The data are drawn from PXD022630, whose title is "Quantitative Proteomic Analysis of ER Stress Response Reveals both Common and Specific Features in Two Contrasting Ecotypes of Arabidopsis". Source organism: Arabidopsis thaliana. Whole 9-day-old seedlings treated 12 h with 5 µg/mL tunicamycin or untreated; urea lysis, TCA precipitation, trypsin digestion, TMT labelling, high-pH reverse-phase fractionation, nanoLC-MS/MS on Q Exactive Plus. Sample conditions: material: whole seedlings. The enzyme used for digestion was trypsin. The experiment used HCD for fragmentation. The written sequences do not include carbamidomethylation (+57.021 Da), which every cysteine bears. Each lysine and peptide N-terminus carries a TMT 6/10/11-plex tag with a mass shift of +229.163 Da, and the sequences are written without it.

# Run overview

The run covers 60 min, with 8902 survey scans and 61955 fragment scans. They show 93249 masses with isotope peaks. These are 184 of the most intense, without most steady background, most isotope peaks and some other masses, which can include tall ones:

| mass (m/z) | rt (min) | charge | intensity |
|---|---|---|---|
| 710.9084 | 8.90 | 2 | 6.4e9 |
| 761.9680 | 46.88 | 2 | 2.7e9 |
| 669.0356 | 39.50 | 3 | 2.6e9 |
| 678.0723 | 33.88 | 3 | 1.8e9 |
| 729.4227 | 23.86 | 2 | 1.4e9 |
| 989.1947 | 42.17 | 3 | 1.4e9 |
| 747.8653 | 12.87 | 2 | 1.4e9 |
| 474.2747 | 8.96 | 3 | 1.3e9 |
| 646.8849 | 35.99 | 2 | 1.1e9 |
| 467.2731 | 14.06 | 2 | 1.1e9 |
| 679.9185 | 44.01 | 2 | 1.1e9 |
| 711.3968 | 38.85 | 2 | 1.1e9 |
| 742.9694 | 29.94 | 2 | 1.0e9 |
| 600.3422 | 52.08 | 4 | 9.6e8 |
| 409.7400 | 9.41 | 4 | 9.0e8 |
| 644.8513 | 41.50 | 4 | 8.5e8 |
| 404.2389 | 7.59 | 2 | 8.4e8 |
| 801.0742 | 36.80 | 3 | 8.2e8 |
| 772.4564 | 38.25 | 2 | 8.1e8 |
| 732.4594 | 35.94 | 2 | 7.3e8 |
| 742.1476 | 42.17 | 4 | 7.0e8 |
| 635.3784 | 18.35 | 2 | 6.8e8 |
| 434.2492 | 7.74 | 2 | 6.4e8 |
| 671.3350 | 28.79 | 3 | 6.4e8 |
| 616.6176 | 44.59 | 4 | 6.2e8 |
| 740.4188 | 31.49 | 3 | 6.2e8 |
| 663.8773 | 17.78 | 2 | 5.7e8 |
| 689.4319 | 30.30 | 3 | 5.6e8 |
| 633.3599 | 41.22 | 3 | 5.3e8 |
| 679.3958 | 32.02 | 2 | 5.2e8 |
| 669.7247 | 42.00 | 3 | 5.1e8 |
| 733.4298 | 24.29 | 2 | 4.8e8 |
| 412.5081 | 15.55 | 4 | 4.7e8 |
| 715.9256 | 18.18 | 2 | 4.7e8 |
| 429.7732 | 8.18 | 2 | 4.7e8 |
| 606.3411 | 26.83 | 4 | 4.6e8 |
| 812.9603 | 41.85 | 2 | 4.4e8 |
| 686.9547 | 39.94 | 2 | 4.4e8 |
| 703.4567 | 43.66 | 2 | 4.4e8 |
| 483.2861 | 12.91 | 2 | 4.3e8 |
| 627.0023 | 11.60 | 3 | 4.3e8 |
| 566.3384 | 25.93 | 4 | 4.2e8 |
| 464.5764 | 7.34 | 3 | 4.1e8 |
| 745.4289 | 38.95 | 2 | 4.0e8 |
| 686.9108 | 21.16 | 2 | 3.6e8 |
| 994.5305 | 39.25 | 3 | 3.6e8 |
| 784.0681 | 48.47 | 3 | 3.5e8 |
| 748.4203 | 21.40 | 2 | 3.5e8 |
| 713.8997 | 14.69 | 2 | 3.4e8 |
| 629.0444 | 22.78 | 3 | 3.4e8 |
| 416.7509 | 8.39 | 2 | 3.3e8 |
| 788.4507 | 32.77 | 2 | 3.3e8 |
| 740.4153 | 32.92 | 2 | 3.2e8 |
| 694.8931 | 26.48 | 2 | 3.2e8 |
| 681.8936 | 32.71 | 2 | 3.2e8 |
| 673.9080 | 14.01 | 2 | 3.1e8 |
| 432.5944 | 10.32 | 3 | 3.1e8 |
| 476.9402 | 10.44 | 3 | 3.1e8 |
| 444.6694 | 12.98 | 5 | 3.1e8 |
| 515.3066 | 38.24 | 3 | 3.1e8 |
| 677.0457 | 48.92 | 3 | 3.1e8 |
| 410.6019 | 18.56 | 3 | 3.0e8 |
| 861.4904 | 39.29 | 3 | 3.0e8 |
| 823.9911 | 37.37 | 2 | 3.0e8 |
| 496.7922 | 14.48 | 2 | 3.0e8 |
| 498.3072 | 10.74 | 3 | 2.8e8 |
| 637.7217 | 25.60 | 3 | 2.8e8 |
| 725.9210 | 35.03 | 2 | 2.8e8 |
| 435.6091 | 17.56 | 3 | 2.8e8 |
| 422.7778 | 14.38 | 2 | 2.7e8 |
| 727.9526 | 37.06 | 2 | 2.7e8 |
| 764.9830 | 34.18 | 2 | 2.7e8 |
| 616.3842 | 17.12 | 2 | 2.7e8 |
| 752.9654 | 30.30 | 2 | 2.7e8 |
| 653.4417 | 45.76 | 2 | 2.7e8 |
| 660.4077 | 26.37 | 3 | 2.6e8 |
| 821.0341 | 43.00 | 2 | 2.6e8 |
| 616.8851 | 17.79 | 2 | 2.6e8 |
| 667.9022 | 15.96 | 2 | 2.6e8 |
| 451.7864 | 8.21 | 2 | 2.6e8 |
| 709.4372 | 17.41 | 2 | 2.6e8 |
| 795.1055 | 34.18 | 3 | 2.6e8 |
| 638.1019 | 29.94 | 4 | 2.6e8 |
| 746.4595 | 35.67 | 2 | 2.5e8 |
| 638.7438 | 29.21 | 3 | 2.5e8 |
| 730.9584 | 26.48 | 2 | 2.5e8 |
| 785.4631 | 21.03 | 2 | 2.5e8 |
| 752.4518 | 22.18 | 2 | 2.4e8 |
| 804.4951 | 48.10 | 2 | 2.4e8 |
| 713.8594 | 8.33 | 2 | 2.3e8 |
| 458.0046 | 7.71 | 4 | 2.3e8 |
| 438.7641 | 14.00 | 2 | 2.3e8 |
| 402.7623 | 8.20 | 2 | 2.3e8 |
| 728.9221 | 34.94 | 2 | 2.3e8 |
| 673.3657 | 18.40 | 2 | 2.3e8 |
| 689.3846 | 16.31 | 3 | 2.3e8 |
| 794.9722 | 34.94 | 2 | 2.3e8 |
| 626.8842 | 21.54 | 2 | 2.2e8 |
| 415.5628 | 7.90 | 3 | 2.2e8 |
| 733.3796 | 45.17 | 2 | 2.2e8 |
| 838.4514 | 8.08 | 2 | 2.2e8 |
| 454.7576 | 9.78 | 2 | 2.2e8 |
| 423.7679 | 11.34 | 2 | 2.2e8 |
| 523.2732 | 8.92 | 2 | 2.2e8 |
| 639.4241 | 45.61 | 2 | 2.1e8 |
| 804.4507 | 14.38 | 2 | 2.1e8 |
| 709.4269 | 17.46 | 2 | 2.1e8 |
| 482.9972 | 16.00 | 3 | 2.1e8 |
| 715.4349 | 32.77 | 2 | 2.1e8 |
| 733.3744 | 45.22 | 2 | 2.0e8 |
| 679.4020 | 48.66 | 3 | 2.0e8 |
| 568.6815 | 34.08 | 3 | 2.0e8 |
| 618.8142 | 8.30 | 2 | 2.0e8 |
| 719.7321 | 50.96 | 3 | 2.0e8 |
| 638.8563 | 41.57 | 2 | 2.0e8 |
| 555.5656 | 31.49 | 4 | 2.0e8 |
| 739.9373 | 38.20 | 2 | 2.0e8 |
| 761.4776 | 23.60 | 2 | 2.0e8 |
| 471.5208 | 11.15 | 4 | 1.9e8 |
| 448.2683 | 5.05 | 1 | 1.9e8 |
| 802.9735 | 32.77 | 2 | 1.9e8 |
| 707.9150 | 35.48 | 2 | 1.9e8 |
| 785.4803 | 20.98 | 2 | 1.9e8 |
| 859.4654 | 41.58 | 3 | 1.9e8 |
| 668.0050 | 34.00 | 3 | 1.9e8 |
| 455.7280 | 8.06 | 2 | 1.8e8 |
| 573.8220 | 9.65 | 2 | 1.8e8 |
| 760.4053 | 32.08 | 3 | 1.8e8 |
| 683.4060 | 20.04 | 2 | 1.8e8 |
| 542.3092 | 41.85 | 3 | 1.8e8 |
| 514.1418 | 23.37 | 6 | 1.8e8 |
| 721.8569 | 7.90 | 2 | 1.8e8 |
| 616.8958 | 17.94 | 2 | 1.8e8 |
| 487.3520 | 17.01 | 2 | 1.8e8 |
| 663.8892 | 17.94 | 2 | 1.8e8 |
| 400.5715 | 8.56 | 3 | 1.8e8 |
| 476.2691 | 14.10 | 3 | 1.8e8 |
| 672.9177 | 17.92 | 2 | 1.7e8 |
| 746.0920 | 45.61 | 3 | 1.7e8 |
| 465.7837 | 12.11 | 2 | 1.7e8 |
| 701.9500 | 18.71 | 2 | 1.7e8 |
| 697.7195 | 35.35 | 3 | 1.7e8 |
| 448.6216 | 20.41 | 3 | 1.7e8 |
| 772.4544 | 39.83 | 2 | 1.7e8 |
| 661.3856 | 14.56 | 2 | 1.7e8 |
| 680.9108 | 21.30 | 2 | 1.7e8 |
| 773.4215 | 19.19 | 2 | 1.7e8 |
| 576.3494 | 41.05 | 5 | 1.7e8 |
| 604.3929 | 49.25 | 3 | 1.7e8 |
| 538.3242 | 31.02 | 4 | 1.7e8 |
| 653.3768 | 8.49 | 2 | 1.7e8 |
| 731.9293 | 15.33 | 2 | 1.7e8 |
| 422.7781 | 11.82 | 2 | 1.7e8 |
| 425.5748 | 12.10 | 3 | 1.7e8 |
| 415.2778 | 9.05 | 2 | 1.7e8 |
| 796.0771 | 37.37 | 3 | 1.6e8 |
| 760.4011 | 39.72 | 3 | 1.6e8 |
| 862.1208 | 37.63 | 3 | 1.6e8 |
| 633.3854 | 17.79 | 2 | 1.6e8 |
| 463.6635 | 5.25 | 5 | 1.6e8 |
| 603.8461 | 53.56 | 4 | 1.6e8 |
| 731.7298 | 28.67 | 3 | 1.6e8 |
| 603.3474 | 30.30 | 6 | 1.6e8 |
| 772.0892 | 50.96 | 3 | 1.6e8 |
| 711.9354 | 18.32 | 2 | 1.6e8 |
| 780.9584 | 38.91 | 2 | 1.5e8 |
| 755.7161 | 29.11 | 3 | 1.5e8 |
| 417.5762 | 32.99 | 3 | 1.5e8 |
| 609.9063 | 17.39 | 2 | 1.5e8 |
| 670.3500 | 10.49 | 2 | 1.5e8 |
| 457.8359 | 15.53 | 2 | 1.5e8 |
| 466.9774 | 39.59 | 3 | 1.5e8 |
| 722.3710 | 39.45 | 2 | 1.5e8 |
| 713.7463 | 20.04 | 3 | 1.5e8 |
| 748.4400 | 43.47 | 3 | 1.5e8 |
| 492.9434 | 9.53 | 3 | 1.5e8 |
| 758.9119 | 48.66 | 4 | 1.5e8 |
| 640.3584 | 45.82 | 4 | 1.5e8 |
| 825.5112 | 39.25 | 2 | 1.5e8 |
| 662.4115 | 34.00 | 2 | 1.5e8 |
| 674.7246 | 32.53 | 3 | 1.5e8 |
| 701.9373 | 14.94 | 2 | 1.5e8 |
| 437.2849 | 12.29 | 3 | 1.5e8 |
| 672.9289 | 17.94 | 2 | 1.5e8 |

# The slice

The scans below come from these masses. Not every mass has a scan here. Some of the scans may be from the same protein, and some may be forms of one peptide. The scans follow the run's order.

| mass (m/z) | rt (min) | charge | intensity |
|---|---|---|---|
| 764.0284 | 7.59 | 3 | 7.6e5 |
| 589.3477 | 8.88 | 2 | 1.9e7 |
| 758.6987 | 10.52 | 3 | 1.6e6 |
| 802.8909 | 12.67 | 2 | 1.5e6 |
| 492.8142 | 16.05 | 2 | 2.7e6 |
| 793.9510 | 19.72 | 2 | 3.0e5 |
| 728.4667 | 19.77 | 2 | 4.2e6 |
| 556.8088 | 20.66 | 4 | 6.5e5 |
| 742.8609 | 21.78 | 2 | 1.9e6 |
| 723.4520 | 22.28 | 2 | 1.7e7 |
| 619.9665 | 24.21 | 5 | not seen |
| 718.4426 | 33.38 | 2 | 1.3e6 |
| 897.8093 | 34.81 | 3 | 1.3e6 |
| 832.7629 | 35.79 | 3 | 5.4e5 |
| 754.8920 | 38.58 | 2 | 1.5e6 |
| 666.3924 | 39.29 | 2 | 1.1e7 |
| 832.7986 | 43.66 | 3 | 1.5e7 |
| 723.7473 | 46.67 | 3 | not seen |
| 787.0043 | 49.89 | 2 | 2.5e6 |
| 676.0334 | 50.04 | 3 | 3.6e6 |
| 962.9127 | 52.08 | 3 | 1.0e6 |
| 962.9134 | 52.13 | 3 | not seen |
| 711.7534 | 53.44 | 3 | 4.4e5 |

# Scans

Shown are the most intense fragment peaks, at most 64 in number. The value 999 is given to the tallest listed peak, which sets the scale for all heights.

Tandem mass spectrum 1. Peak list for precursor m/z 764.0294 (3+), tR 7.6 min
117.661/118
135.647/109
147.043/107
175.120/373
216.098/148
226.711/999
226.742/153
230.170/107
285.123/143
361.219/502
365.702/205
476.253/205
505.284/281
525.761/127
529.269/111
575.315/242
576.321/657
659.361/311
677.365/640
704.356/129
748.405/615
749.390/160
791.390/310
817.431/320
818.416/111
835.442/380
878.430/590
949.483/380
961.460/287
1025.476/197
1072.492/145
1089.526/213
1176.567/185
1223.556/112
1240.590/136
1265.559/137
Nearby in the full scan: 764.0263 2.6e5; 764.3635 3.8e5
Interpreted peaks: 175.120 [y1 +R] | 361.219 [y3 +SV] | 476.253 [y4 +D] | 575.315 [y5 +V] | 704.356 [y6 +E] | 791.390 [y7 +S] | 878.430 [y8 +S] | 1025.476 [y9 +M(ox)] | 505.284 [b3 +SST] | 576.321 [b4 +A] | 677.365 [b5 +T] | 748.405 [b6 +A] | 835.442 [b7 +S] | 949.483 [b8 +N] | 961.460 [y9-CH4SO] | 1089.526 [y10-CH4SO] | 1176.567 [y11-CH4SO] | 1223.556 [y11-NH3] | 659.361 [b5-H2O] | 817.431 [b7-H2O] | 216.098 [NT internal] | 230.170 [tag ion]
Proposed peptides:
#1 SSTATASNTSQM(ox)SSEVDSVR	fairly confident
Source protein: Protein ESSENTIAL FOR POTEXVIRUS ACCUMULATION 1 (EXA1, Q9FMM3)

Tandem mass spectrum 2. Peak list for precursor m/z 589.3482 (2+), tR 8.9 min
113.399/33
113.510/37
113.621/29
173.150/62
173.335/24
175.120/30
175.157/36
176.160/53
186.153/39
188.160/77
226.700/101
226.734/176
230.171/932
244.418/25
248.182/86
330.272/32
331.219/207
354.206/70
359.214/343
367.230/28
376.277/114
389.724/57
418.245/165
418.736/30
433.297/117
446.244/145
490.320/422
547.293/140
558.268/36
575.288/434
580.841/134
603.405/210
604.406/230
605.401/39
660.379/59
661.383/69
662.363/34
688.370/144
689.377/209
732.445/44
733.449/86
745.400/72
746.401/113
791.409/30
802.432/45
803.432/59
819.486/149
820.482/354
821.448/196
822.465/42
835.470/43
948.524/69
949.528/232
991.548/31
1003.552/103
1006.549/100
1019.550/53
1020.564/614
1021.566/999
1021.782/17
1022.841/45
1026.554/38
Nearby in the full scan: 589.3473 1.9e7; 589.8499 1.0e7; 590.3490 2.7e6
Interpreted peaks: 376.277 [y1 +K] | 433.297 [y2 +G] | 490.320 [y3 +G] | 603.405 [y4 +L] | 732.445 [y5 +E] | 819.486 [y6 +S] | 359.214 [b1 +E] | 446.244 [b2 +S] | 575.288 [b3 +E] | 688.370 [b4 +L] | 745.400 [b5 +G] | 802.432 [b6 +G] | 331.219 [a1] | 418.245 [a2] | 547.293 [a3] | 660.379 [a4] | 580.841 [prec-NH3(2+)] | 230.171 [tag ion]
Proposed peptides:
#1 ESELGGK	leaning
#2 ESEIGGK	doubtful
These differ only by I and L, which have the same mass.
Source protein: Translocase of chloroplast 159, chloroplastic (TOC159, O81283) (or a close relative)

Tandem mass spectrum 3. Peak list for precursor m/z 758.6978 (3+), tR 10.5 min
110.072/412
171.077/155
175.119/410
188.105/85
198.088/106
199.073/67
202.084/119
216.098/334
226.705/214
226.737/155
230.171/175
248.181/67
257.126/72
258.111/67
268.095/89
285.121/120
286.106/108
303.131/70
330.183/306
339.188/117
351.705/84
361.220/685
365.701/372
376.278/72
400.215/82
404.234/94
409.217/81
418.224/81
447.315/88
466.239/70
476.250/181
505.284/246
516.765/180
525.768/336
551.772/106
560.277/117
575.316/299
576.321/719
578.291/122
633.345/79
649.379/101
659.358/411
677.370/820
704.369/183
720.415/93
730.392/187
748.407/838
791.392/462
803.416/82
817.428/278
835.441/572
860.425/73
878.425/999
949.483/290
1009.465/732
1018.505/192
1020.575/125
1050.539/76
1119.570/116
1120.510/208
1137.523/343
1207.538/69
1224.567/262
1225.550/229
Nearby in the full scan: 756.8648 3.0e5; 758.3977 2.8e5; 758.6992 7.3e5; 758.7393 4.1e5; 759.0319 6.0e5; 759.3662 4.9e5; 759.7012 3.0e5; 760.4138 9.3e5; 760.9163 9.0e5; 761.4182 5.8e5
Relative to scan 1, this peptide measures about 15.99 Da lighter. Shared peaks include that scan's b7, b8, y1, y3, y4, y5, y7 and y8. Moved by the same mass: that scan's y9 to 1009.465.
Interpreted peaks: 175.119 [y1 +R] | 361.220 [y3 +SV] | 476.250 [y4 +D] | 575.316 [y5 +V] | 791.392 [y7 +SE] | 878.425 [y8 +S] | 1009.465 [y9 +M] | 1224.567 [y11 +SQ] | 404.234 [b2 +SS] | 505.284 [b3 +T] | 576.321 [b4 +A] | 677.370 [b5 +T] | 748.407 [b6 +A] | 835.441 [b7 +S] | 949.483 [b8 +N] | 1050.539 [b9 +T] | 1207.538 [y11-NH3] | 659.358 [b5-H2O] | 730.392 [b6-H2O] | 817.428 [b7-H2O] | 649.379 [a5] | 720.415 [a6] | 188.105 [NT-CO internal] | 198.088 [NT-H2O internal] | 202.084 [SN internal] | 216.098 [NT internal] | 285.121 [SNT-H2O internal] | 303.131 [SNT internal] | 230.171 [tag ion]
Proposed peptides:
#1 SSTATASNTSQMSSEVDSVR	fairly confident
Source protein: Protein ESSENTIAL FOR POTEXVIRUS ACCUMULATION 1 (EXA1, Q9FMM3)

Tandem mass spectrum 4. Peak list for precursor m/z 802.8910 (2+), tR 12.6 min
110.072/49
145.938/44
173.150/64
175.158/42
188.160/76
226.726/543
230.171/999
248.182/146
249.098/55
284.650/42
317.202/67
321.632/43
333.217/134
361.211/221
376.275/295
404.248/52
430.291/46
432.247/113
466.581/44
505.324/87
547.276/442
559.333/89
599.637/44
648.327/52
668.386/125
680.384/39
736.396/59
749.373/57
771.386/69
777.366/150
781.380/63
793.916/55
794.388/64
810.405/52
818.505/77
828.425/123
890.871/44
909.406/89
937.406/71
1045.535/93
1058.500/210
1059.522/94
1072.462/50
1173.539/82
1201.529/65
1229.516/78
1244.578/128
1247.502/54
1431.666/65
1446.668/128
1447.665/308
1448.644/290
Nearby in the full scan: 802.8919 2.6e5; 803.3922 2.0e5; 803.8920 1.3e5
Interpreted peaks: 376.275 [y1 +K] | 505.324 [y2 +E] | 668.386 [y3 +Y] | 828.425 [y4 +C] | 1058.500 [y6 +TE] | 1173.539 [y7 +D] | 1244.578 [y8 +A] | 361.211 [b1 +M] | 432.247 [b2 +A] | 547.276 [b3 +D] | 648.327 [b4 +T] | 777.366 [b5 +E] | 937.406 [b6 +C] | 1229.516 [b8 +YE] | 810.405 [y4-H2O] | 333.217 [a1] | 404.248 [a2] | 749.373 [a5] | 909.406 [a6] | 1201.529 [a8] | 794.388 [prec-NH3(2+)] | 230.171 [tag ion]
Proposed peptides:
#1 MADTECYEK	fairly confident
Source protein: Protein ESSENTIAL FOR POTEXVIRUS ACCUMULATION 1 (EXA1, Q9FMM3)

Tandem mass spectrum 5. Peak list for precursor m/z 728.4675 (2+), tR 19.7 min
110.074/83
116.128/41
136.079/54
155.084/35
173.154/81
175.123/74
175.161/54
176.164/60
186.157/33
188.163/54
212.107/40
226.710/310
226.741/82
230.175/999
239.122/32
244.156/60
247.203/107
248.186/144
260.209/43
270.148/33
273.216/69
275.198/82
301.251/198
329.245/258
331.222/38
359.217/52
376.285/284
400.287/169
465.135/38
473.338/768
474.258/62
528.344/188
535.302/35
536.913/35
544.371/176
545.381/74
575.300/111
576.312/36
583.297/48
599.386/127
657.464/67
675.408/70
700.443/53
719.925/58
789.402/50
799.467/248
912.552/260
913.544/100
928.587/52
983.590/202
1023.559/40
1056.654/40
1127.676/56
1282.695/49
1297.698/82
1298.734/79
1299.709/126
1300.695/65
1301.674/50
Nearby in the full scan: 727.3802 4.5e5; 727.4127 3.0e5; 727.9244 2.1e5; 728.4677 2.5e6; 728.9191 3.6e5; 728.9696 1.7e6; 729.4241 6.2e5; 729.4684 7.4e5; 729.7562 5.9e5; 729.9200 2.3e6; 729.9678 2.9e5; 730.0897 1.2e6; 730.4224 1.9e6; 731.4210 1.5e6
Interpreted peaks: 376.285 [y1 +K] | 473.338 [y2 +P] | 544.371 [y3 +A] | 657.464 [y4 +L] | 928.587 [y7 +AEA] | 1056.654 [y8 +Q] | 1127.676 [y9 +A] | 329.245 [b1 +V] | 400.287 [b2 +A] | 528.344 [b3 +Q] | 599.386 [b4 +A] | 799.467 [b6 +EA] | 912.552 [b7 +L] | 983.590 [b8 +A] | 301.251 [a1] | 230.175 [tag ion] | 545.381 [y3 M+1] | 913.544 [b7 M+1]
Proposed peptides:
#1 VAQAEALAPK	confident
Source protein: Protein ESSENTIAL FOR POTEXVIRUS ACCUMULATION 1 (EXA1, Q9FMM3)

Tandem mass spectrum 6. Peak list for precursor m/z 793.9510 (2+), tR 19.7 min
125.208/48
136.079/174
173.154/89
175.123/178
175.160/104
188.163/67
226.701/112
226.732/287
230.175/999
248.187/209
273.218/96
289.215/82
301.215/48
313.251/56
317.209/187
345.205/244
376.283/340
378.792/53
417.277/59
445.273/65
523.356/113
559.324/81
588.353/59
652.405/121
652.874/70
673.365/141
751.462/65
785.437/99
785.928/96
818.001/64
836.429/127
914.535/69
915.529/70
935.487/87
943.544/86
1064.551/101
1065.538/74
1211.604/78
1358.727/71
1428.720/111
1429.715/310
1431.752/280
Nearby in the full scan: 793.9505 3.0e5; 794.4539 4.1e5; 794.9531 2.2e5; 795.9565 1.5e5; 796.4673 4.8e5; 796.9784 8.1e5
Interpreted peaks: 376.283 [y1 +K] | 523.356 [y2 +F] | 652.405 [y3 +E] | 751.462 [y4 +V] | 914.535 [y5 +Y] | 317.209 [b1 +S] | 445.273 [b3 +GA] | 559.324 [b4 +N] | 673.365 [b5 +N] | 836.429 [b6 +Y] | 935.487 [b7 +V] | 1064.551 [b8 +E] | 1211.604 [b9 +F] | 289.215 [a1] | 417.277 [a3] | 785.437 [prec-NH3(2+)] | 136.079 [immonium Y] | 230.175 [tag ion] | 785.928 [prec-NH3(2+) M+1] | 915.529 [y5 M+1] | 1065.538 [b8 M+1]
Proposed peptides:
#1 SGANNYVEFK	confident
Source protein: Rab escort protein 1 (AXX17_At3g06330, A0A178VP75)

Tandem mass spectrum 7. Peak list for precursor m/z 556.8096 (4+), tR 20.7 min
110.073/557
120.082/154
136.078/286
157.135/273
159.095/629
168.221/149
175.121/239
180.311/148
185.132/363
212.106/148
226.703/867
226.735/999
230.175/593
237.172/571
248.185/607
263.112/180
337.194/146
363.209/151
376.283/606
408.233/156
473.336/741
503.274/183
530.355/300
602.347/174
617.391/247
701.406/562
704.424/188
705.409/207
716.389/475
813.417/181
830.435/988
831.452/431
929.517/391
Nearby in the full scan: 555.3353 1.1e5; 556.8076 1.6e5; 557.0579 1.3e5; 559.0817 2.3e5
Interpreted peaks: 376.283 [y1 +K] | 473.336 [y2 +P] | 237.172 [y2(2+)] | 530.355 [y3 +G] | 617.391 [y4 +S] | 704.424 [y5 +S] | 503.274 [b3 +GES] | 602.347 [b4 +V] | 716.389 [b5 +N] | 830.435 [b6 +N] | 212.106 [NP internal] | 337.194 [PPAA internal] | 363.209 [PPPA internal] | 408.233 [PPAAA internal] | 159.095 [immonium W] | 230.175 [tag ion] | 831.452 [b6 M+1]
Proposed peptides:
#1 GESVNNPPPAAAWSSGPK	confident
Source protein: Protein ESSENTIAL FOR POTEXVIRUS ACCUMULATION 1 (EXA1, Q9FMM3)

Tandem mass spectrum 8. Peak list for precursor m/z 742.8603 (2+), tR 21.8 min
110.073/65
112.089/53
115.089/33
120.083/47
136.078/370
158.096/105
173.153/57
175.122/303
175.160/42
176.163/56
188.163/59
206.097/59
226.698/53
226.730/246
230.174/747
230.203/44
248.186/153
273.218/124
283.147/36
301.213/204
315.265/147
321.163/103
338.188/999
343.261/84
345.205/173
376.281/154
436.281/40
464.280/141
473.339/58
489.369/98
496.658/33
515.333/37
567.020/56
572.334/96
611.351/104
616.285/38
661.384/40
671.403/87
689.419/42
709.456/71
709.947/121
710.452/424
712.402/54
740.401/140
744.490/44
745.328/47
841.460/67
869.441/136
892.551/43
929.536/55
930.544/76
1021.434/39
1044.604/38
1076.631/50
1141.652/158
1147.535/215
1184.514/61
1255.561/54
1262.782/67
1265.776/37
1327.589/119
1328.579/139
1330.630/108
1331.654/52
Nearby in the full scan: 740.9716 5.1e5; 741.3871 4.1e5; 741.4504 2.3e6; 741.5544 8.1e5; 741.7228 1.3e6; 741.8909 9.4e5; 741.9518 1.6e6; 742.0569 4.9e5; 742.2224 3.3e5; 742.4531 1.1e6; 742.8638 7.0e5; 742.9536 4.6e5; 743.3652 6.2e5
Interpreted peaks: 175.122 [y1 +R] | 338.188 [y2 +Y] | 616.285 [y4 +YD] | 745.328 [y5 +E] | 1184.514 [y8 +YFE] | 301.213 [b1 +A] | 464.280 [b2 +Y] | 611.351 [b3 +F] | 740.401 [b4 +E] | 869.441 [b5 +E] | 1147.535 [b7 +YD] | 158.096 [y1-NH3] | 321.163 [y2-NH3] | 273.218 [a1] | 436.281 [a2] | 712.402 [a4] | 112.089 [immonium R-NH3] | 120.083 [immonium F] | 136.078 [immonium Y] | 230.174 [tag ion]
Proposed peptides:
#1 AYFEEYDYR	confident
Source protein: Translocase of chloroplast 159, chloroplastic (TOC159, O81283)

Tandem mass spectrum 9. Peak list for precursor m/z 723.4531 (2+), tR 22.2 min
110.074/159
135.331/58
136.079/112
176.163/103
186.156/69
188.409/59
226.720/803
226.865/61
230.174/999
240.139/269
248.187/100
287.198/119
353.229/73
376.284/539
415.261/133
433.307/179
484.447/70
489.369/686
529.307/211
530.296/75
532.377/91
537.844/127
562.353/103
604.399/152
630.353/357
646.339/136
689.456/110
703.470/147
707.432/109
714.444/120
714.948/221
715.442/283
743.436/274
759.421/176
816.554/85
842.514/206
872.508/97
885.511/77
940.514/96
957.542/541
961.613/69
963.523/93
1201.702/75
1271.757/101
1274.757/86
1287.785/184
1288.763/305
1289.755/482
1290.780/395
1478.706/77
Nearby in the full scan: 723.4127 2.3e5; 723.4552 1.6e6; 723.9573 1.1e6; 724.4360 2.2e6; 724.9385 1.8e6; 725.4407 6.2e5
Interpreted peaks: 376.284 [y1 +K] | 489.369 [y2 +L] | 604.399 [y3 +D] | 703.470 [y4 +V] | 816.554 [y5 +I] | 287.198 [b1 +G] | 415.261 [b2 +Q] | 529.307 [b3 +N] | 630.353 [b4 +T] | 743.436 [b5 +I] | 842.514 [b6 +V] | 957.542 [b7 +D] | 940.514 [b7-NH3] | 715.442 [a5] | 714.444 [prec-H2O(2+)] | 714.948 [prec-NH3(2+)] | 230.174 [tag ion]
Proposed peptides:
#1 GQNTIVDLK	confident
Source protein: Mitochondrial outer membrane protein porin 4 (VDAC4, Q9FKM2)
Further peaks fit a co-eluting peptide: SEAELLAEK, charge 2, m/z 724.43; its peaks: 646.339 [b4] | 689.456 [y4] | 759.421 [b5] | 872.508 [b6]

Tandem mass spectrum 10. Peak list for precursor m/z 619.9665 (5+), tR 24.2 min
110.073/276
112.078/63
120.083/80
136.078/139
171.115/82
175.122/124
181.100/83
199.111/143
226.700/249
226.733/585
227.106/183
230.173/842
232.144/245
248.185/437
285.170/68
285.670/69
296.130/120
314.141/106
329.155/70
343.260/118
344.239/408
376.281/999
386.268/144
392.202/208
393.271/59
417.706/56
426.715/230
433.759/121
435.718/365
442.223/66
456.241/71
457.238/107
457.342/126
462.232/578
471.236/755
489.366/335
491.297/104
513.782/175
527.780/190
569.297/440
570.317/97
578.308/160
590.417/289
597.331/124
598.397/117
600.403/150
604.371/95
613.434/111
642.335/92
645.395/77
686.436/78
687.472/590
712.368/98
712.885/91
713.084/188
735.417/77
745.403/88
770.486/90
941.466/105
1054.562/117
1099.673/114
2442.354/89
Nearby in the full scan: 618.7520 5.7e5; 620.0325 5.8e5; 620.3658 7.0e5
Interpreted peaks: 376.281 [y1 +K] | 489.366 [y2 +L] | 590.417 [y3 +T] | 687.472 [y4 +P] | 344.239 [y4(2+)] | 1099.673 [y8] | 597.331 [b3 +ETH] | 392.202 [b5(2+) +GE] | 435.718 [b6(2+) +S] | 941.466 [b7 +A] | 471.236 [b7(2+)] | 1054.562 [b8 +I] | 527.780 [b8(2+)] | 578.308 [b9(2+) +T] | 642.335 [b10(2+) +Q] | 426.715 [b6-H2O(2+)] | 462.232 [b7-H2O(2+)] | 569.297 [b9-H2O(2+)] | 712.368 [b12-H2O(2+)] | 171.115 [PT-CO internal] | 181.100 [PT-H2O internal] | 199.111 [PT internal] | 227.106 [PE internal] | 296.130 [PES-H2O internal] | 314.141 [PES internal] | 457.342 [VK internal] | 613.434 [GVVK internal] | 110.073 [immonium H] | 230.173 [tag ion]
Proposed peptides:
#1 ETHGESAITQTGVVKPESVPTLK	confident
Source protein: Protein ESSENTIAL FOR POTEXVIRUS ACCUMULATION 1 (EXA1, Q9FMM3)

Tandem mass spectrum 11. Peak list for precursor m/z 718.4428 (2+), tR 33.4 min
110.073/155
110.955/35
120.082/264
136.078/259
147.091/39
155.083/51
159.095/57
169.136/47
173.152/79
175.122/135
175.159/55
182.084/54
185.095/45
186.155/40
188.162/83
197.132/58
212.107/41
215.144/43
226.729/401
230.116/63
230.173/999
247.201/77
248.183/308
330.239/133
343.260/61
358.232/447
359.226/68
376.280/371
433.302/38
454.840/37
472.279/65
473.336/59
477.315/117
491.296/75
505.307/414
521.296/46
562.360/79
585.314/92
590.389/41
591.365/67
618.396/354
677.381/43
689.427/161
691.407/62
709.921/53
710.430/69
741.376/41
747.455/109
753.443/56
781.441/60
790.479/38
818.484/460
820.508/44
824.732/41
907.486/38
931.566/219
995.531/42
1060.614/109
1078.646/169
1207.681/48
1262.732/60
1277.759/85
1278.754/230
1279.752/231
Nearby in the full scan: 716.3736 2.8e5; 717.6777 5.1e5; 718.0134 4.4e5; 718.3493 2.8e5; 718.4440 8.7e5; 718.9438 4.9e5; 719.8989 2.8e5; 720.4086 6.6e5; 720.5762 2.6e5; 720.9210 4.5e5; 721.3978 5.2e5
Interpreted peaks: 376.280 [y1 +K] | 747.455 [y4 +ELE] | 1078.646 [y7 +FLA] | 358.232 [b1 +Q] | 505.307 [b2 +F] | 618.396 [b3 +L] | 689.427 [b4 +A] | 818.484 [b5 +E] | 931.566 [b6 +L] | 1060.614 [b7 +E] | 330.239 [a1] | 477.315 [a2] | 590.389 [a3] | 790.479 [a5] | 709.921 [prec-NH3(2+)] | 120.082 [immonium F] | 230.173 [tag ion] | 710.430 [prec-NH3(2+) M+1]
Proposed peptides:
#1 QFLAELEK	confident
Source protein: Translocase of chloroplast 159, chloroplastic (TOC159, O81283)

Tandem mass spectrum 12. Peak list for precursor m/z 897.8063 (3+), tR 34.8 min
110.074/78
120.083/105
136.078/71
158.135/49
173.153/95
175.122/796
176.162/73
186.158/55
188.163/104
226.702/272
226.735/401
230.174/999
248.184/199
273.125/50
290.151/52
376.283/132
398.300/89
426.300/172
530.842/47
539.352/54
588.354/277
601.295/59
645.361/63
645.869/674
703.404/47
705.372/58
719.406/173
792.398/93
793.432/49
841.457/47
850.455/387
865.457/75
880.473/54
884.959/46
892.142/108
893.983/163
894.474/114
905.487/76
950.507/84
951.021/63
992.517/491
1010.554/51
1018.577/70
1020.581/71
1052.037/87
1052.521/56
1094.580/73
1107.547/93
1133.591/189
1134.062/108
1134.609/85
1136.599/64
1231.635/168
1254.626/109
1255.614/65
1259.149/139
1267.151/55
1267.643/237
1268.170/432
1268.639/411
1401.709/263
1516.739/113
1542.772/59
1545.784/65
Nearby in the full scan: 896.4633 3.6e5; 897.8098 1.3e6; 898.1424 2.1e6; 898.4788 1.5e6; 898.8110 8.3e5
Interpreted peaks: 175.122 [y1 +R] | 290.151 [y2 +D] | 705.372 [y6] | 792.398 [y7 +S] | 905.487 [y8 +L] | 992.517 [y9 +S] | 1107.547 [y10 +D] | 1254.626 [y11 +F] | 1401.709 [y12 +F] | 1516.739 [y13 +D] | 1052.037 [y16(2+) +NKD] | 426.300 [b2 +PV] | 703.404 [b4 +YN] | 530.842 [b5(2+) +K] | 588.354 [b6(2+) +D] | 645.869 [b7(2+) +D] | 719.406 [b8(2+) +F] | 850.455 [b10(2+) +FD] | 893.983 [b11(2+) +S] | 950.507 [b12(2+) +L] | 1094.580 [b15(2+) +SSN] | 1259.149 [b18(2+) +TID] | 273.125 [y2-NH3] | 601.295 [y5-NH3] | 841.457 [b10-H2O(2+)] | 884.959 [b11-H2O(2+)] | 1136.599 [b16-NH3(2+)] | 398.300 [a2] | 892.142 [prec-NH3(3+)] | 120.083 [immonium F] | 136.078 [immonium Y] | 230.174 [tag ion] | 894.474 [b11(2+) M+1] | 951.021 [b12(2+) M+1] | 1052.521 [y16(2+) M+1] | 1255.614 [y11 M+1]
Proposed peptides:
#1 PVYNKDDFFDSLSSNTIDR	confident
Source protein: Protein decapping 5 (DCP5, Q9C658)

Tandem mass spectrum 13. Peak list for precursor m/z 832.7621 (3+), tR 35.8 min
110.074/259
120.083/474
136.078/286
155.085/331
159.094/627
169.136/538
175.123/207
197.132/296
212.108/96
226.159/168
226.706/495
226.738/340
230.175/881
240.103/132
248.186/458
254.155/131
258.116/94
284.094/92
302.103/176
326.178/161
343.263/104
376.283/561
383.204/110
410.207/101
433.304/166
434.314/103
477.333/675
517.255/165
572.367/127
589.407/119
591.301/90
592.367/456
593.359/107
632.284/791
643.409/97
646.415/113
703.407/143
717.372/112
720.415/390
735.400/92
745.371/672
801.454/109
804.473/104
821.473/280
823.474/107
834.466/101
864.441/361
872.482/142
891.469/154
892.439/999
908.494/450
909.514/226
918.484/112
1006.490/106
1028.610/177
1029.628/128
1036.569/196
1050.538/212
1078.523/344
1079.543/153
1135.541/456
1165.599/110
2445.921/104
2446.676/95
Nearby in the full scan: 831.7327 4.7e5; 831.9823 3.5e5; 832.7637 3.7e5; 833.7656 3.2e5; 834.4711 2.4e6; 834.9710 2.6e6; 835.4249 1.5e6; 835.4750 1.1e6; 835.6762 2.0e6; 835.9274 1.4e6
Interpreted peaks: 376.283 [y1 +K] | 477.333 [y2 +T] | 592.367 [y3 +D] | 720.415 [y4 +Q] | 821.473 [y5 +T] | 908.494 [y6 +S] | 1036.569 [y7 +Q] | 1165.599 [y8 +E] | 517.255 [b3 +GDD] | 632.284 [b4 +D] | 745.371 [b5 +L] | 892.439 [b6 +F] | 1078.523 [b7 +W] | 1135.541 [b8 +G] | 891.469 [y6-NH3] | 717.372 [a5] | 864.441 [a6] | 1050.538 [a7] | 155.085 [GP internal] | 169.136 [PV-CO internal] | 197.132 [PV internal] | 240.103 [EQ-H2O internal] | 254.155 [GPV internal] | 258.116 [EQ internal] | 326.178 [PVE internal] | 383.204 [GPVE internal] | 120.083 [immonium F] | 159.094 [immonium W] | 230.175 [tag ion] | 1079.543 [b7 M+1]
Proposed peptides:
#1 GDDDLFWGPVEQSTQDTK	confident
Source protein: Protein ESSENTIAL FOR POTEXVIRUS ACCUMULATION 1 (EXA1, Q9FMM3)

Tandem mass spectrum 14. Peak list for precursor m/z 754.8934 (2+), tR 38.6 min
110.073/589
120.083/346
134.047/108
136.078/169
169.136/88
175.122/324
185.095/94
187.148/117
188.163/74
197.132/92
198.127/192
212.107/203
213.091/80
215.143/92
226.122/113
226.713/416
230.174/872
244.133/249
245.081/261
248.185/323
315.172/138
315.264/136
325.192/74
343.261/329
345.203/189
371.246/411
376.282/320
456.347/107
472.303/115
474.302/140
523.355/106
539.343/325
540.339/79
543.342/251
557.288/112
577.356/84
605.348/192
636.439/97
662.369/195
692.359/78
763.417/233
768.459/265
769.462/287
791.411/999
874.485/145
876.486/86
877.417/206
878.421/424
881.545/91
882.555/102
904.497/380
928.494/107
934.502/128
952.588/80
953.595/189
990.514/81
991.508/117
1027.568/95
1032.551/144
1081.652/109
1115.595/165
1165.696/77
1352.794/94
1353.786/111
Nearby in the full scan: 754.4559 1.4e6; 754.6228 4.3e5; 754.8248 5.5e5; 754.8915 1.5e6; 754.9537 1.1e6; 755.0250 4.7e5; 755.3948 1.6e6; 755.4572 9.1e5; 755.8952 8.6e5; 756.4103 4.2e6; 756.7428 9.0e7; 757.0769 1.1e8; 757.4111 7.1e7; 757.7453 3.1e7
Interpreted peaks: 134.047 [y1 +D] | 343.261 [b1 +I] | 474.302 [b2 +M] | 605.348 [b3 +M] | 662.369 [b4 +G] | 791.411 [b5 +E] | 904.497 [b6 +I] | 1032.551 [b7 +Q] | 245.081 [y2-H2O] | 1115.595 [b8-H2O] | 315.264 [a1] | 577.356 [a3] | 763.417 [a5] | 230.174 [tag ion]
Proposed peptides:
#1 IMMGEIQTIED	confident
Source protein: Protein ESSENTIAL FOR POTEXVIRUS ACCUMULATION 1 (EXA1, Q9FMM3)

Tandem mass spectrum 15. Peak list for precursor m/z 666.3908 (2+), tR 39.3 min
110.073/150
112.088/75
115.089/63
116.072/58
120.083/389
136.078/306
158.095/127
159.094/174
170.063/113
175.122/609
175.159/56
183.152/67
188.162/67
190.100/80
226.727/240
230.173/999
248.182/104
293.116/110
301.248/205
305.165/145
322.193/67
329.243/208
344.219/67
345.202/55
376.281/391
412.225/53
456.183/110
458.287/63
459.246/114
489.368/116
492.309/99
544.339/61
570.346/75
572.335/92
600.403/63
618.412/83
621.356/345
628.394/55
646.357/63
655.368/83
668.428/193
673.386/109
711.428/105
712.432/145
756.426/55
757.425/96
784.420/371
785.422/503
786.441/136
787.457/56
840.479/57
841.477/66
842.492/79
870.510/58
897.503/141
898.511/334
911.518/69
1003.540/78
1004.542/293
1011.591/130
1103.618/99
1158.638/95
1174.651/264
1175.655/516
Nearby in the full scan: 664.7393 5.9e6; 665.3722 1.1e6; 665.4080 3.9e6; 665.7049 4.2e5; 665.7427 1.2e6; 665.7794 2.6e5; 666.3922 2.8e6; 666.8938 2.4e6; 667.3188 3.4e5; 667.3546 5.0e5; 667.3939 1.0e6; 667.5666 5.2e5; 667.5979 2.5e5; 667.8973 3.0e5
Interpreted peaks: 175.122 [y1 +R] | 322.193 [y2 +F] | 711.428 [y5 +YIL] | 840.479 [y6 +E] | 1003.540 [y7 +Y] | 329.243 [b1 +V] | 492.309 [b2 +Y] | 621.356 [b3 +E] | 784.420 [b4 +Y] | 897.503 [b5 +I] | 158.095 [y1-NH3] | 305.165 [y2-NH3] | 412.225 [y6-NH3(2+)] | 301.248 [a1] | 756.426 [a4] | 456.183 [YEY internal] | 112.088 [immonium R-NH3] | 120.083 [immonium F] | 136.078 [immonium Y] | 230.173 [tag ion]
Proposed peptides:
#1 VYEYILFR	confident
Source protein: Protein decapping 5 (DCP5, Q9C658)

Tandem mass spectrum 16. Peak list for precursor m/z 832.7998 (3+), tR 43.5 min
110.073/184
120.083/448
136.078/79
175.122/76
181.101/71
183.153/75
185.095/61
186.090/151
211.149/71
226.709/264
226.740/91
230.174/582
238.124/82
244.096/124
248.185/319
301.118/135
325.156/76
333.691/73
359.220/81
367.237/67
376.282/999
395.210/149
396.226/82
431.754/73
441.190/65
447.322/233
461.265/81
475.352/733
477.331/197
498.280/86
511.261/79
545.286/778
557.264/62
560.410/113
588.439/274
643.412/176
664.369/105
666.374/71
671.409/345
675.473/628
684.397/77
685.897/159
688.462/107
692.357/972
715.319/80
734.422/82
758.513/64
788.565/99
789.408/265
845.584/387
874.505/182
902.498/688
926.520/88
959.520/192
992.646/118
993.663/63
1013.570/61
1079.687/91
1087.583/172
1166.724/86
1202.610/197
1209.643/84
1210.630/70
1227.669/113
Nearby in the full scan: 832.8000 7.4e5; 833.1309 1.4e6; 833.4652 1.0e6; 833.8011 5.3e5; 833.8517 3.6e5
Interpreted peaks: 376.282 [y1 +K] | 475.352 [y2 +V] | 588.439 [y3 +L] | 675.473 [y4 +S] | 788.565 [y5 +L] | 845.584 [y6 +G] | 992.646 [y7 +F] | 1079.687 [y8 +S] | 1166.724 [y9 +S] | 359.220 [b1 +E] | 545.286 [b3 +AD] | 692.357 [b4 +F] | 789.408 [b5 +P] | 902.498 [b6 +I] | 959.520 [b7 +G] | 1087.583 [b8 +Q] | 1202.610 [b9 +D] | 664.369 [a4] | 874.505 [a6] | 183.153 [PI-CO internal] | 186.090 [GQ internal] | 211.149 [PI internal] | 244.096 [QD internal] | 301.118 [GQD internal] | 396.226 [PIGQ internal] | 511.261 [PIGQD internal] | 120.083 [immonium F] | 230.174 [tag ion] | 993.663 [y7 M+1]
Proposed peptides:
#1 EADFPIGQDQSSFGLSLVK	confident
Source protein: Translocase of chloroplast 159, chloroplastic (TOC159, O81283)

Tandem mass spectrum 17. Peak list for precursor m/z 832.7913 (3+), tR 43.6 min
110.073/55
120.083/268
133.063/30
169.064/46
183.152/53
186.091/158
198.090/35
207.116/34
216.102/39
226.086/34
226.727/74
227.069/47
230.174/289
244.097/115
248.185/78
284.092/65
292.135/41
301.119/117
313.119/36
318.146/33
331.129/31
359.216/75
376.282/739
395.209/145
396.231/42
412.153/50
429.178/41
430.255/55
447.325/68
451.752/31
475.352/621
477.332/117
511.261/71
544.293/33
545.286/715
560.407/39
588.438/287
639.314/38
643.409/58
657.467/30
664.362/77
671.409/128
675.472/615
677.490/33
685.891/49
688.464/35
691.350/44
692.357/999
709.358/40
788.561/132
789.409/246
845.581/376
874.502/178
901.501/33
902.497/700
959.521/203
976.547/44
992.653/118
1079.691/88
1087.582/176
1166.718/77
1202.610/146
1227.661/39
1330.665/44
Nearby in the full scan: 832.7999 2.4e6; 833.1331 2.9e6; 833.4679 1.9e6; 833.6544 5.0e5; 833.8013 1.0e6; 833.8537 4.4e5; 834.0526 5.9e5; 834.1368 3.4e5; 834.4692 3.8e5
The same precursor as scan 16 and at about the same time. Shared peaks include that scan's y2, y3, y4, y5, y6, y7, y8 and y9.
Interpreted peaks: 376.282 [y1 +K] | 475.352 [y2 +V] | 588.438 [y3 +L] | 675.472 [y4 +S] | 788.561 [y5 +L] | 845.581 [y6 +G] | 992.653 [y7 +F] | 1079.691 [y8 +S] | 1166.718 [y9 +S] | 976.547 [y16(2+)] | 359.216 [b1 +E] | 430.255 [b2 +A] | 545.286 [b3 +D] | 692.357 [b4 +F] | 789.409 [b5 +P] | 902.497 [b6 +I] | 959.521 [b7 +G] | 1087.582 [b8 +Q] | 1202.610 [b9 +D] | 1330.665 [b10 +Q] | 657.467 [y4-H2O] | 664.362 [a4] | 874.502 [a6] | 186.091 [GQ internal] | 198.090 [QS-H2O internal] | 216.102 [QS internal] | 244.097 [QD internal] | 292.135 [SFG internal] | 301.119 [GQD internal] | 313.119 [DQS-H2O internal] | 331.129 [DQS internal] | 396.231 [PIGQ internal] | 429.178 [GQDQ internal] | 511.261 [PIGQD internal] | 639.314 [PIGQDQ internal] | 120.083 [immonium F] | 230.174 [tag ion]
Proposed peptides:
#1 EADFPIGQDQSSFGLSLVK	confident
Source protein: Translocase of chloroplast 159, chloroplastic (TOC159, O81283)

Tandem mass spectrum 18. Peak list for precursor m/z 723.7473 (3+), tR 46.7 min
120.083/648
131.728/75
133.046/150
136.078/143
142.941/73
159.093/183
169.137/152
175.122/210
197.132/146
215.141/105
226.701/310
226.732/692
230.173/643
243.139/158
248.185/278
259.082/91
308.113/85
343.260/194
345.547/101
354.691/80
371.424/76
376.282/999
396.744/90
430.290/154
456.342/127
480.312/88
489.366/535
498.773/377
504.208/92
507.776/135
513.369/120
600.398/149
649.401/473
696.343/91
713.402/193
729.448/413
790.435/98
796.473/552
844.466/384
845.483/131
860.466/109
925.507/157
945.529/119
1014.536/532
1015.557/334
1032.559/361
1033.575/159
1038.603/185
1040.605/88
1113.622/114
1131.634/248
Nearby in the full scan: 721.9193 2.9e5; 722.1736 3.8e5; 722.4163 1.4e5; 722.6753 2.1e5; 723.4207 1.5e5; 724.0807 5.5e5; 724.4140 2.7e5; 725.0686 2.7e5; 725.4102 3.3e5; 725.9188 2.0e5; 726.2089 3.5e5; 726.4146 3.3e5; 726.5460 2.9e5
Interpreted peaks: 376.282 [y1 +K] | 489.366 [y2 +L] | 649.401 [y3 +C] | 796.473 [y4 +F] | 925.507 [y5 +E] | 1038.603 [y6 +L] | 343.260 [b1 +L] | 456.342 [b2 +L] | 513.369 [b3 +G] | 600.398 [b4 +S] | 729.448 [b5 +E] | 844.466 [b6 +D] | 945.529 [b7 +T] | 1032.559 [b8 +S] | 1131.634 [b9 +V] | 1014.536 [b8-H2O] | 1113.622 [b9-H2O] | 215.141 [LE-CO internal] | 243.139 [LE internal] | 308.113 [FC internal] | 120.083 [immonium F] | 133.046 [immonium C(cam)] | 230.173 [tag ion] | 845.483 [b6 M+1] | 1033.575 [b8 M+1]
Proposed peptides:
#1 LLGSEDTSVLEFCLK	confident
Source protein: Protein ESSENTIAL FOR POTEXVIRUS ACCUMULATION 1 (EXA1, Q9FMM3)

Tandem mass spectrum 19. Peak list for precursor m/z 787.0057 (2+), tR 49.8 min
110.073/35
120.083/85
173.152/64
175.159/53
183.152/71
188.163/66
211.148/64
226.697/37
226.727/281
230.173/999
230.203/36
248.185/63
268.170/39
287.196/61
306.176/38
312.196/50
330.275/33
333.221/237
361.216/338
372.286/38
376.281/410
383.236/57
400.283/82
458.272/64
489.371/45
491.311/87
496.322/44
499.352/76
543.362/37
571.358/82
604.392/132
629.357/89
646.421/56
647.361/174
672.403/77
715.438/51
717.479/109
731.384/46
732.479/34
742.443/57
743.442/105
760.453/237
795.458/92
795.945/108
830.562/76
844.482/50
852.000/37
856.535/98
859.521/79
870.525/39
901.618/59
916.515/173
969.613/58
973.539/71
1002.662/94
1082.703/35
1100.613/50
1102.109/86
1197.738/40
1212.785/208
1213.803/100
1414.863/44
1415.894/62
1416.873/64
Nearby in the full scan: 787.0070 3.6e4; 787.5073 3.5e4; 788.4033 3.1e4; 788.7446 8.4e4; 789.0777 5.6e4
Interpreted peaks: 376.281 [y1 +K] | 491.311 [y2 +D] | 604.392 [y3 +L] | 717.479 [y4 +L] | 830.562 [y5 +L] | 901.618 [y6 +A] | 1002.662 [y7 +T] | 1212.785 [y9 +PI] | 361.216 [b1 +M] | 458.272 [b2 +P] | 571.358 [b3 +I] | 672.403 [b4 +T] | 743.442 [b5 +A] | 856.535 [b6 +L] | 969.613 [b7 +L] | 1082.703 [b8 +L] | 1197.738 [b9 +D] | 333.221 [a1] | 543.362 [a3] | 715.438 [a5] | 312.196 [PIT internal] | 383.236 [PITA internal] | 496.322 [PITAL internal] | 230.173 [tag ion] | 1213.803 [y9 M+1]
Proposed peptides:
#1 MPITALLLDK	confident
Source protein: Rab escort protein 1 (AXX17_At3g06330, A0A178VP75)

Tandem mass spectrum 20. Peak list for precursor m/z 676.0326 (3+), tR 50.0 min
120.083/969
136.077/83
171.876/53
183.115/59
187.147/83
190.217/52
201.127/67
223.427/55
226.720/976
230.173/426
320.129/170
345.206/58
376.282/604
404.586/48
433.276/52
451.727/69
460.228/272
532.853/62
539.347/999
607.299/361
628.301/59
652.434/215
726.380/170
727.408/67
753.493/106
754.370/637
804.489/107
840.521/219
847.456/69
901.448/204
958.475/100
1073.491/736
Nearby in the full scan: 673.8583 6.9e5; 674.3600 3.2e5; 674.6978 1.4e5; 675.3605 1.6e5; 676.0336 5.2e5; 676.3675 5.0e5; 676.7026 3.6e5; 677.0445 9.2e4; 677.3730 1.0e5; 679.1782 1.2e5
Interpreted peaks: 376.282 [y1 +K] | 539.347 [y2 +Y] | 652.434 [y3 +L] | 753.493 [y4 +T] | 840.521 [y5 +S] | 345.206 [b1 +D] | 460.228 [b2 +D] | 607.299 [b3 +F] | 754.370 [b4 +F] | 901.448 [b5 +F] | 958.475 [b6 +G] | 1073.491 [b7 +D] | 726.380 [a4] | 183.115 [IS-H2O internal] | 201.127 [IS internal] | 320.129 [FGD internal] | 120.083 [immonium F] | 136.077 [immonium Y] | 230.173 [tag ion]
Proposed peptides:
#1 DDFFFGDISTLYK	confident
Source protein: Mitochondrial outer membrane protein porin 4 (VDAC4, Q9FKM2)

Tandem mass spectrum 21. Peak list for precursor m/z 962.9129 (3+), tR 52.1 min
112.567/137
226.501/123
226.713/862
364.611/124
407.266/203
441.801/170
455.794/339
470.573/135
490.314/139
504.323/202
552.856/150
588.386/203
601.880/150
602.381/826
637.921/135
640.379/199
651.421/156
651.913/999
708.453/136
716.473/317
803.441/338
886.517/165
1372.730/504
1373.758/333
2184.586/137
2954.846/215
Interpreted peaks: 640.379 [y6] | 803.441 [y7 +Y] | 1372.730 [y12] | 716.473 [b2 +KE] | 407.266 [b3(2+) +P] | 455.794 [b4(2+) +P] | 504.323 [b5(2+) +P] | 602.381 [b7(2+) +PV] | 651.913 [b8(2+) +V] | 708.453 [b9(2+) +L]
Proposed peptides:
#1 KEPPPPVVLVPPLFDYPPLSAR	confident
Source protein: Beta-galactosidase (AN1_LOCUS14300, A0A654FBC0)

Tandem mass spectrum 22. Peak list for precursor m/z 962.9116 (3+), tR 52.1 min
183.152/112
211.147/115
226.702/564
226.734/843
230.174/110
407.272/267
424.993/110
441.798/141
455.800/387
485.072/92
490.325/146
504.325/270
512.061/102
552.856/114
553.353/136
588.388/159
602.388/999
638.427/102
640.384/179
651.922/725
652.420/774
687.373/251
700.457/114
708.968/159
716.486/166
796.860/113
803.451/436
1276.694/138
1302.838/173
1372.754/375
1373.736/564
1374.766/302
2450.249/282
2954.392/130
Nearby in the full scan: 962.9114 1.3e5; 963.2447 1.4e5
The same precursor as scan 21 and at about the same time. Shared peaks include that scan's b3(2+), b4(2+), b5(2+), b7(2+), b8(2+), y6, y7 and y12.
Interpreted peaks: 640.384 [y6] | 803.451 [y7 +Y] | 1372.754 [y12] | 716.486 [b2 +KE] | 407.272 [b3(2+) +P] | 455.800 [b4(2+) +P] | 504.325 [b5(2+) +P] | 552.856 [b6(2+) +P] | 602.388 [b7(2+) +V] | 1302.838 [b8 +V] | 651.922 [b8(2+)] | 183.152 [PL-CO internal] | 211.147 [PL internal] | 230.174 [tag ion] | 553.353 [b6(2+) M+1] | 652.420 [b8(2+) M+1] | 1373.736 [y12 M+1]
Proposed peptides:
#1 KEPPPPVVLVPPLFDYPPLSAR	fairly confident
Source protein: Beta-galactosidase (AN1_LOCUS14300, A0A654FBC0)

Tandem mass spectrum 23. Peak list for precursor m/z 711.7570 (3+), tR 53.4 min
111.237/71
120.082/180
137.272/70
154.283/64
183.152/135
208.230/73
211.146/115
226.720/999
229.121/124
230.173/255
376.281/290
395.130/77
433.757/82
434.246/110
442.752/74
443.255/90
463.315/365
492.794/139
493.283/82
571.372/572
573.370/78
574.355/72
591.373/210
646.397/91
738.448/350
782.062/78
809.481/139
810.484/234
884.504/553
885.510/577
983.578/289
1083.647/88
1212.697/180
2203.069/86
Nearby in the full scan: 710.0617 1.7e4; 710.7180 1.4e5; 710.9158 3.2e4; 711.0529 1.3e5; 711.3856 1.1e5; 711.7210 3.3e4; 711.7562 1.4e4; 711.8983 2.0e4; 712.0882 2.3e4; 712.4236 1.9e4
Interpreted peaks: 376.281 [y1 +K] | 463.315 [y2 +S] | 591.373 [y3 +Q] | 738.448 [y4 +F] | 809.481 [y5 +A] | 571.372 [b3 +DLL] | 884.504 [b6 +PSE] | 983.578 [b7 +V] | 573.370 [y3-H2O] | 183.152 [LP-CO internal] | 211.146 [LP internal] | 229.121 [EV internal] | 120.082 [immonium F] | 230.173 [tag ion] | 885.510 [b6 M+1]
Proposed peptides:
#1 DLLPSEVVEIAFQSK	confident
Source protein: Protein ESSENTIAL FOR POTEXVIRUS ACCUMULATION 1 (EXA1, Q9FMM3)

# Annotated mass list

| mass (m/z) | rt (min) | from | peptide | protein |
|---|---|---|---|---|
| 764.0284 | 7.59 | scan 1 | SSTATASNTSQM(ox)SSEVDSVR | EXA1 |
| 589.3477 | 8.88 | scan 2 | ESELGGK (I or L uncertain) | TOC159 (or a close relative) |
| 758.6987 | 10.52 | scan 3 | SSTATASNTSQMSSEVDSVR | EXA1 |
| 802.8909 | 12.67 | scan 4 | MADTECYEK | EXA1 |
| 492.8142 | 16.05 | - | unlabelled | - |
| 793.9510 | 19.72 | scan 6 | SGANNYVEFK | Rab escort protein 1 (A0A178VP75) |
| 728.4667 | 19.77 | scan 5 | VAQAEALAPK | EXA1 |
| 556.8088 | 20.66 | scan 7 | GESVNNPPPAAAWSSGPK | EXA1 |
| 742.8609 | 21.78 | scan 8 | AYFEEYDYR | TOC159 |
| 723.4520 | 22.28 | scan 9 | GQNTIVDLK | VDAC4 |
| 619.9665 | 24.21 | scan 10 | ETHGESAITQTGVVKPESVPTLK | EXA1 |
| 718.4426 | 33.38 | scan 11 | QFLAELEK | TOC159 |
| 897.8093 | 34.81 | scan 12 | PVYNKDDFFDSLSSNTIDR | DCP5 |
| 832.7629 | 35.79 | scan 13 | GDDDLFWGPVEQSTQDTK | EXA1 |
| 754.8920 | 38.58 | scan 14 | IMMGEIQTIED | EXA1 |
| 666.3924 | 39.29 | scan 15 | VYEYILFR | DCP5 |
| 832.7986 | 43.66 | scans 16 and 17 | EADFPIGQDQSSFGLSLVK | TOC159 |
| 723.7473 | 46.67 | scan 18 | LLGSEDTSVLEFCLK | EXA1 |
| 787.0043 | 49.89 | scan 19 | MPITALLLDK | Rab escort protein 1 (A0A178VP75) |
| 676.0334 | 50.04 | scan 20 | DDFFFGDISTLYK | VDAC4 |
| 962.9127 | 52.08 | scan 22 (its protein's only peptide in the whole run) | KEPPPPVVLVPPLFDYPPLSAR | Beta-galactosidase (A0A654FBC0) (rests on one peptide) |
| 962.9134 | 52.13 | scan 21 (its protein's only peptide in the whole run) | KEPPPPVVLVPPLFDYPPLSAR | Beta-galactosidase (A0A654FBC0) (rests on one peptide) |
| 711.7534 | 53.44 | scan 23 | DLLPSEVVEIAFQSK | EXA1 |

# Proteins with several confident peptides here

- Scans 1, 3, 4, 5, 7, 10, 13, 14, 18 and 23: 9 peptides of Protein ESSENTIAL FOR POTEXVIRUS ACCUMULATION 1 (EXA1, Q9FMM3). These scans cover residues 309-317, 1165-1184, 1222-1231, 1259-1281, 1405-1422, 1491-1508, 1588-1602, 1634-1648 and 1704-1714 of its 1714 residues.
- Scans 2, 8, 11, 16 and 17: 4 peptides of Translocase of chloroplast 159, chloroplastic (TOC159, O81283). These scans cover residues 197-203, 649-656, 1169-1177 and 1408-1426 of its 1503 residues. 1 of the peptides could also come from a close relative.
- Scans 6 and 19: 2 peptides of Rab escort protein 1 (AXX17_At3g06330, A0A178VP75). These scans cover residues 143-152 and 317-326 of its 563 residues.
- Scans 9 and 20: 2 peptides of Mitochondrial outer membrane protein porin 4 (VDAC4, Q9FKM2). These scans cover residues 49-70 of its 274 residues.
- Scans 12 and 15: 2 peptides of Protein decapping 5 (DCP5, Q9C658). These scans cover residues 72-79 and 512-530 of its 611 residues.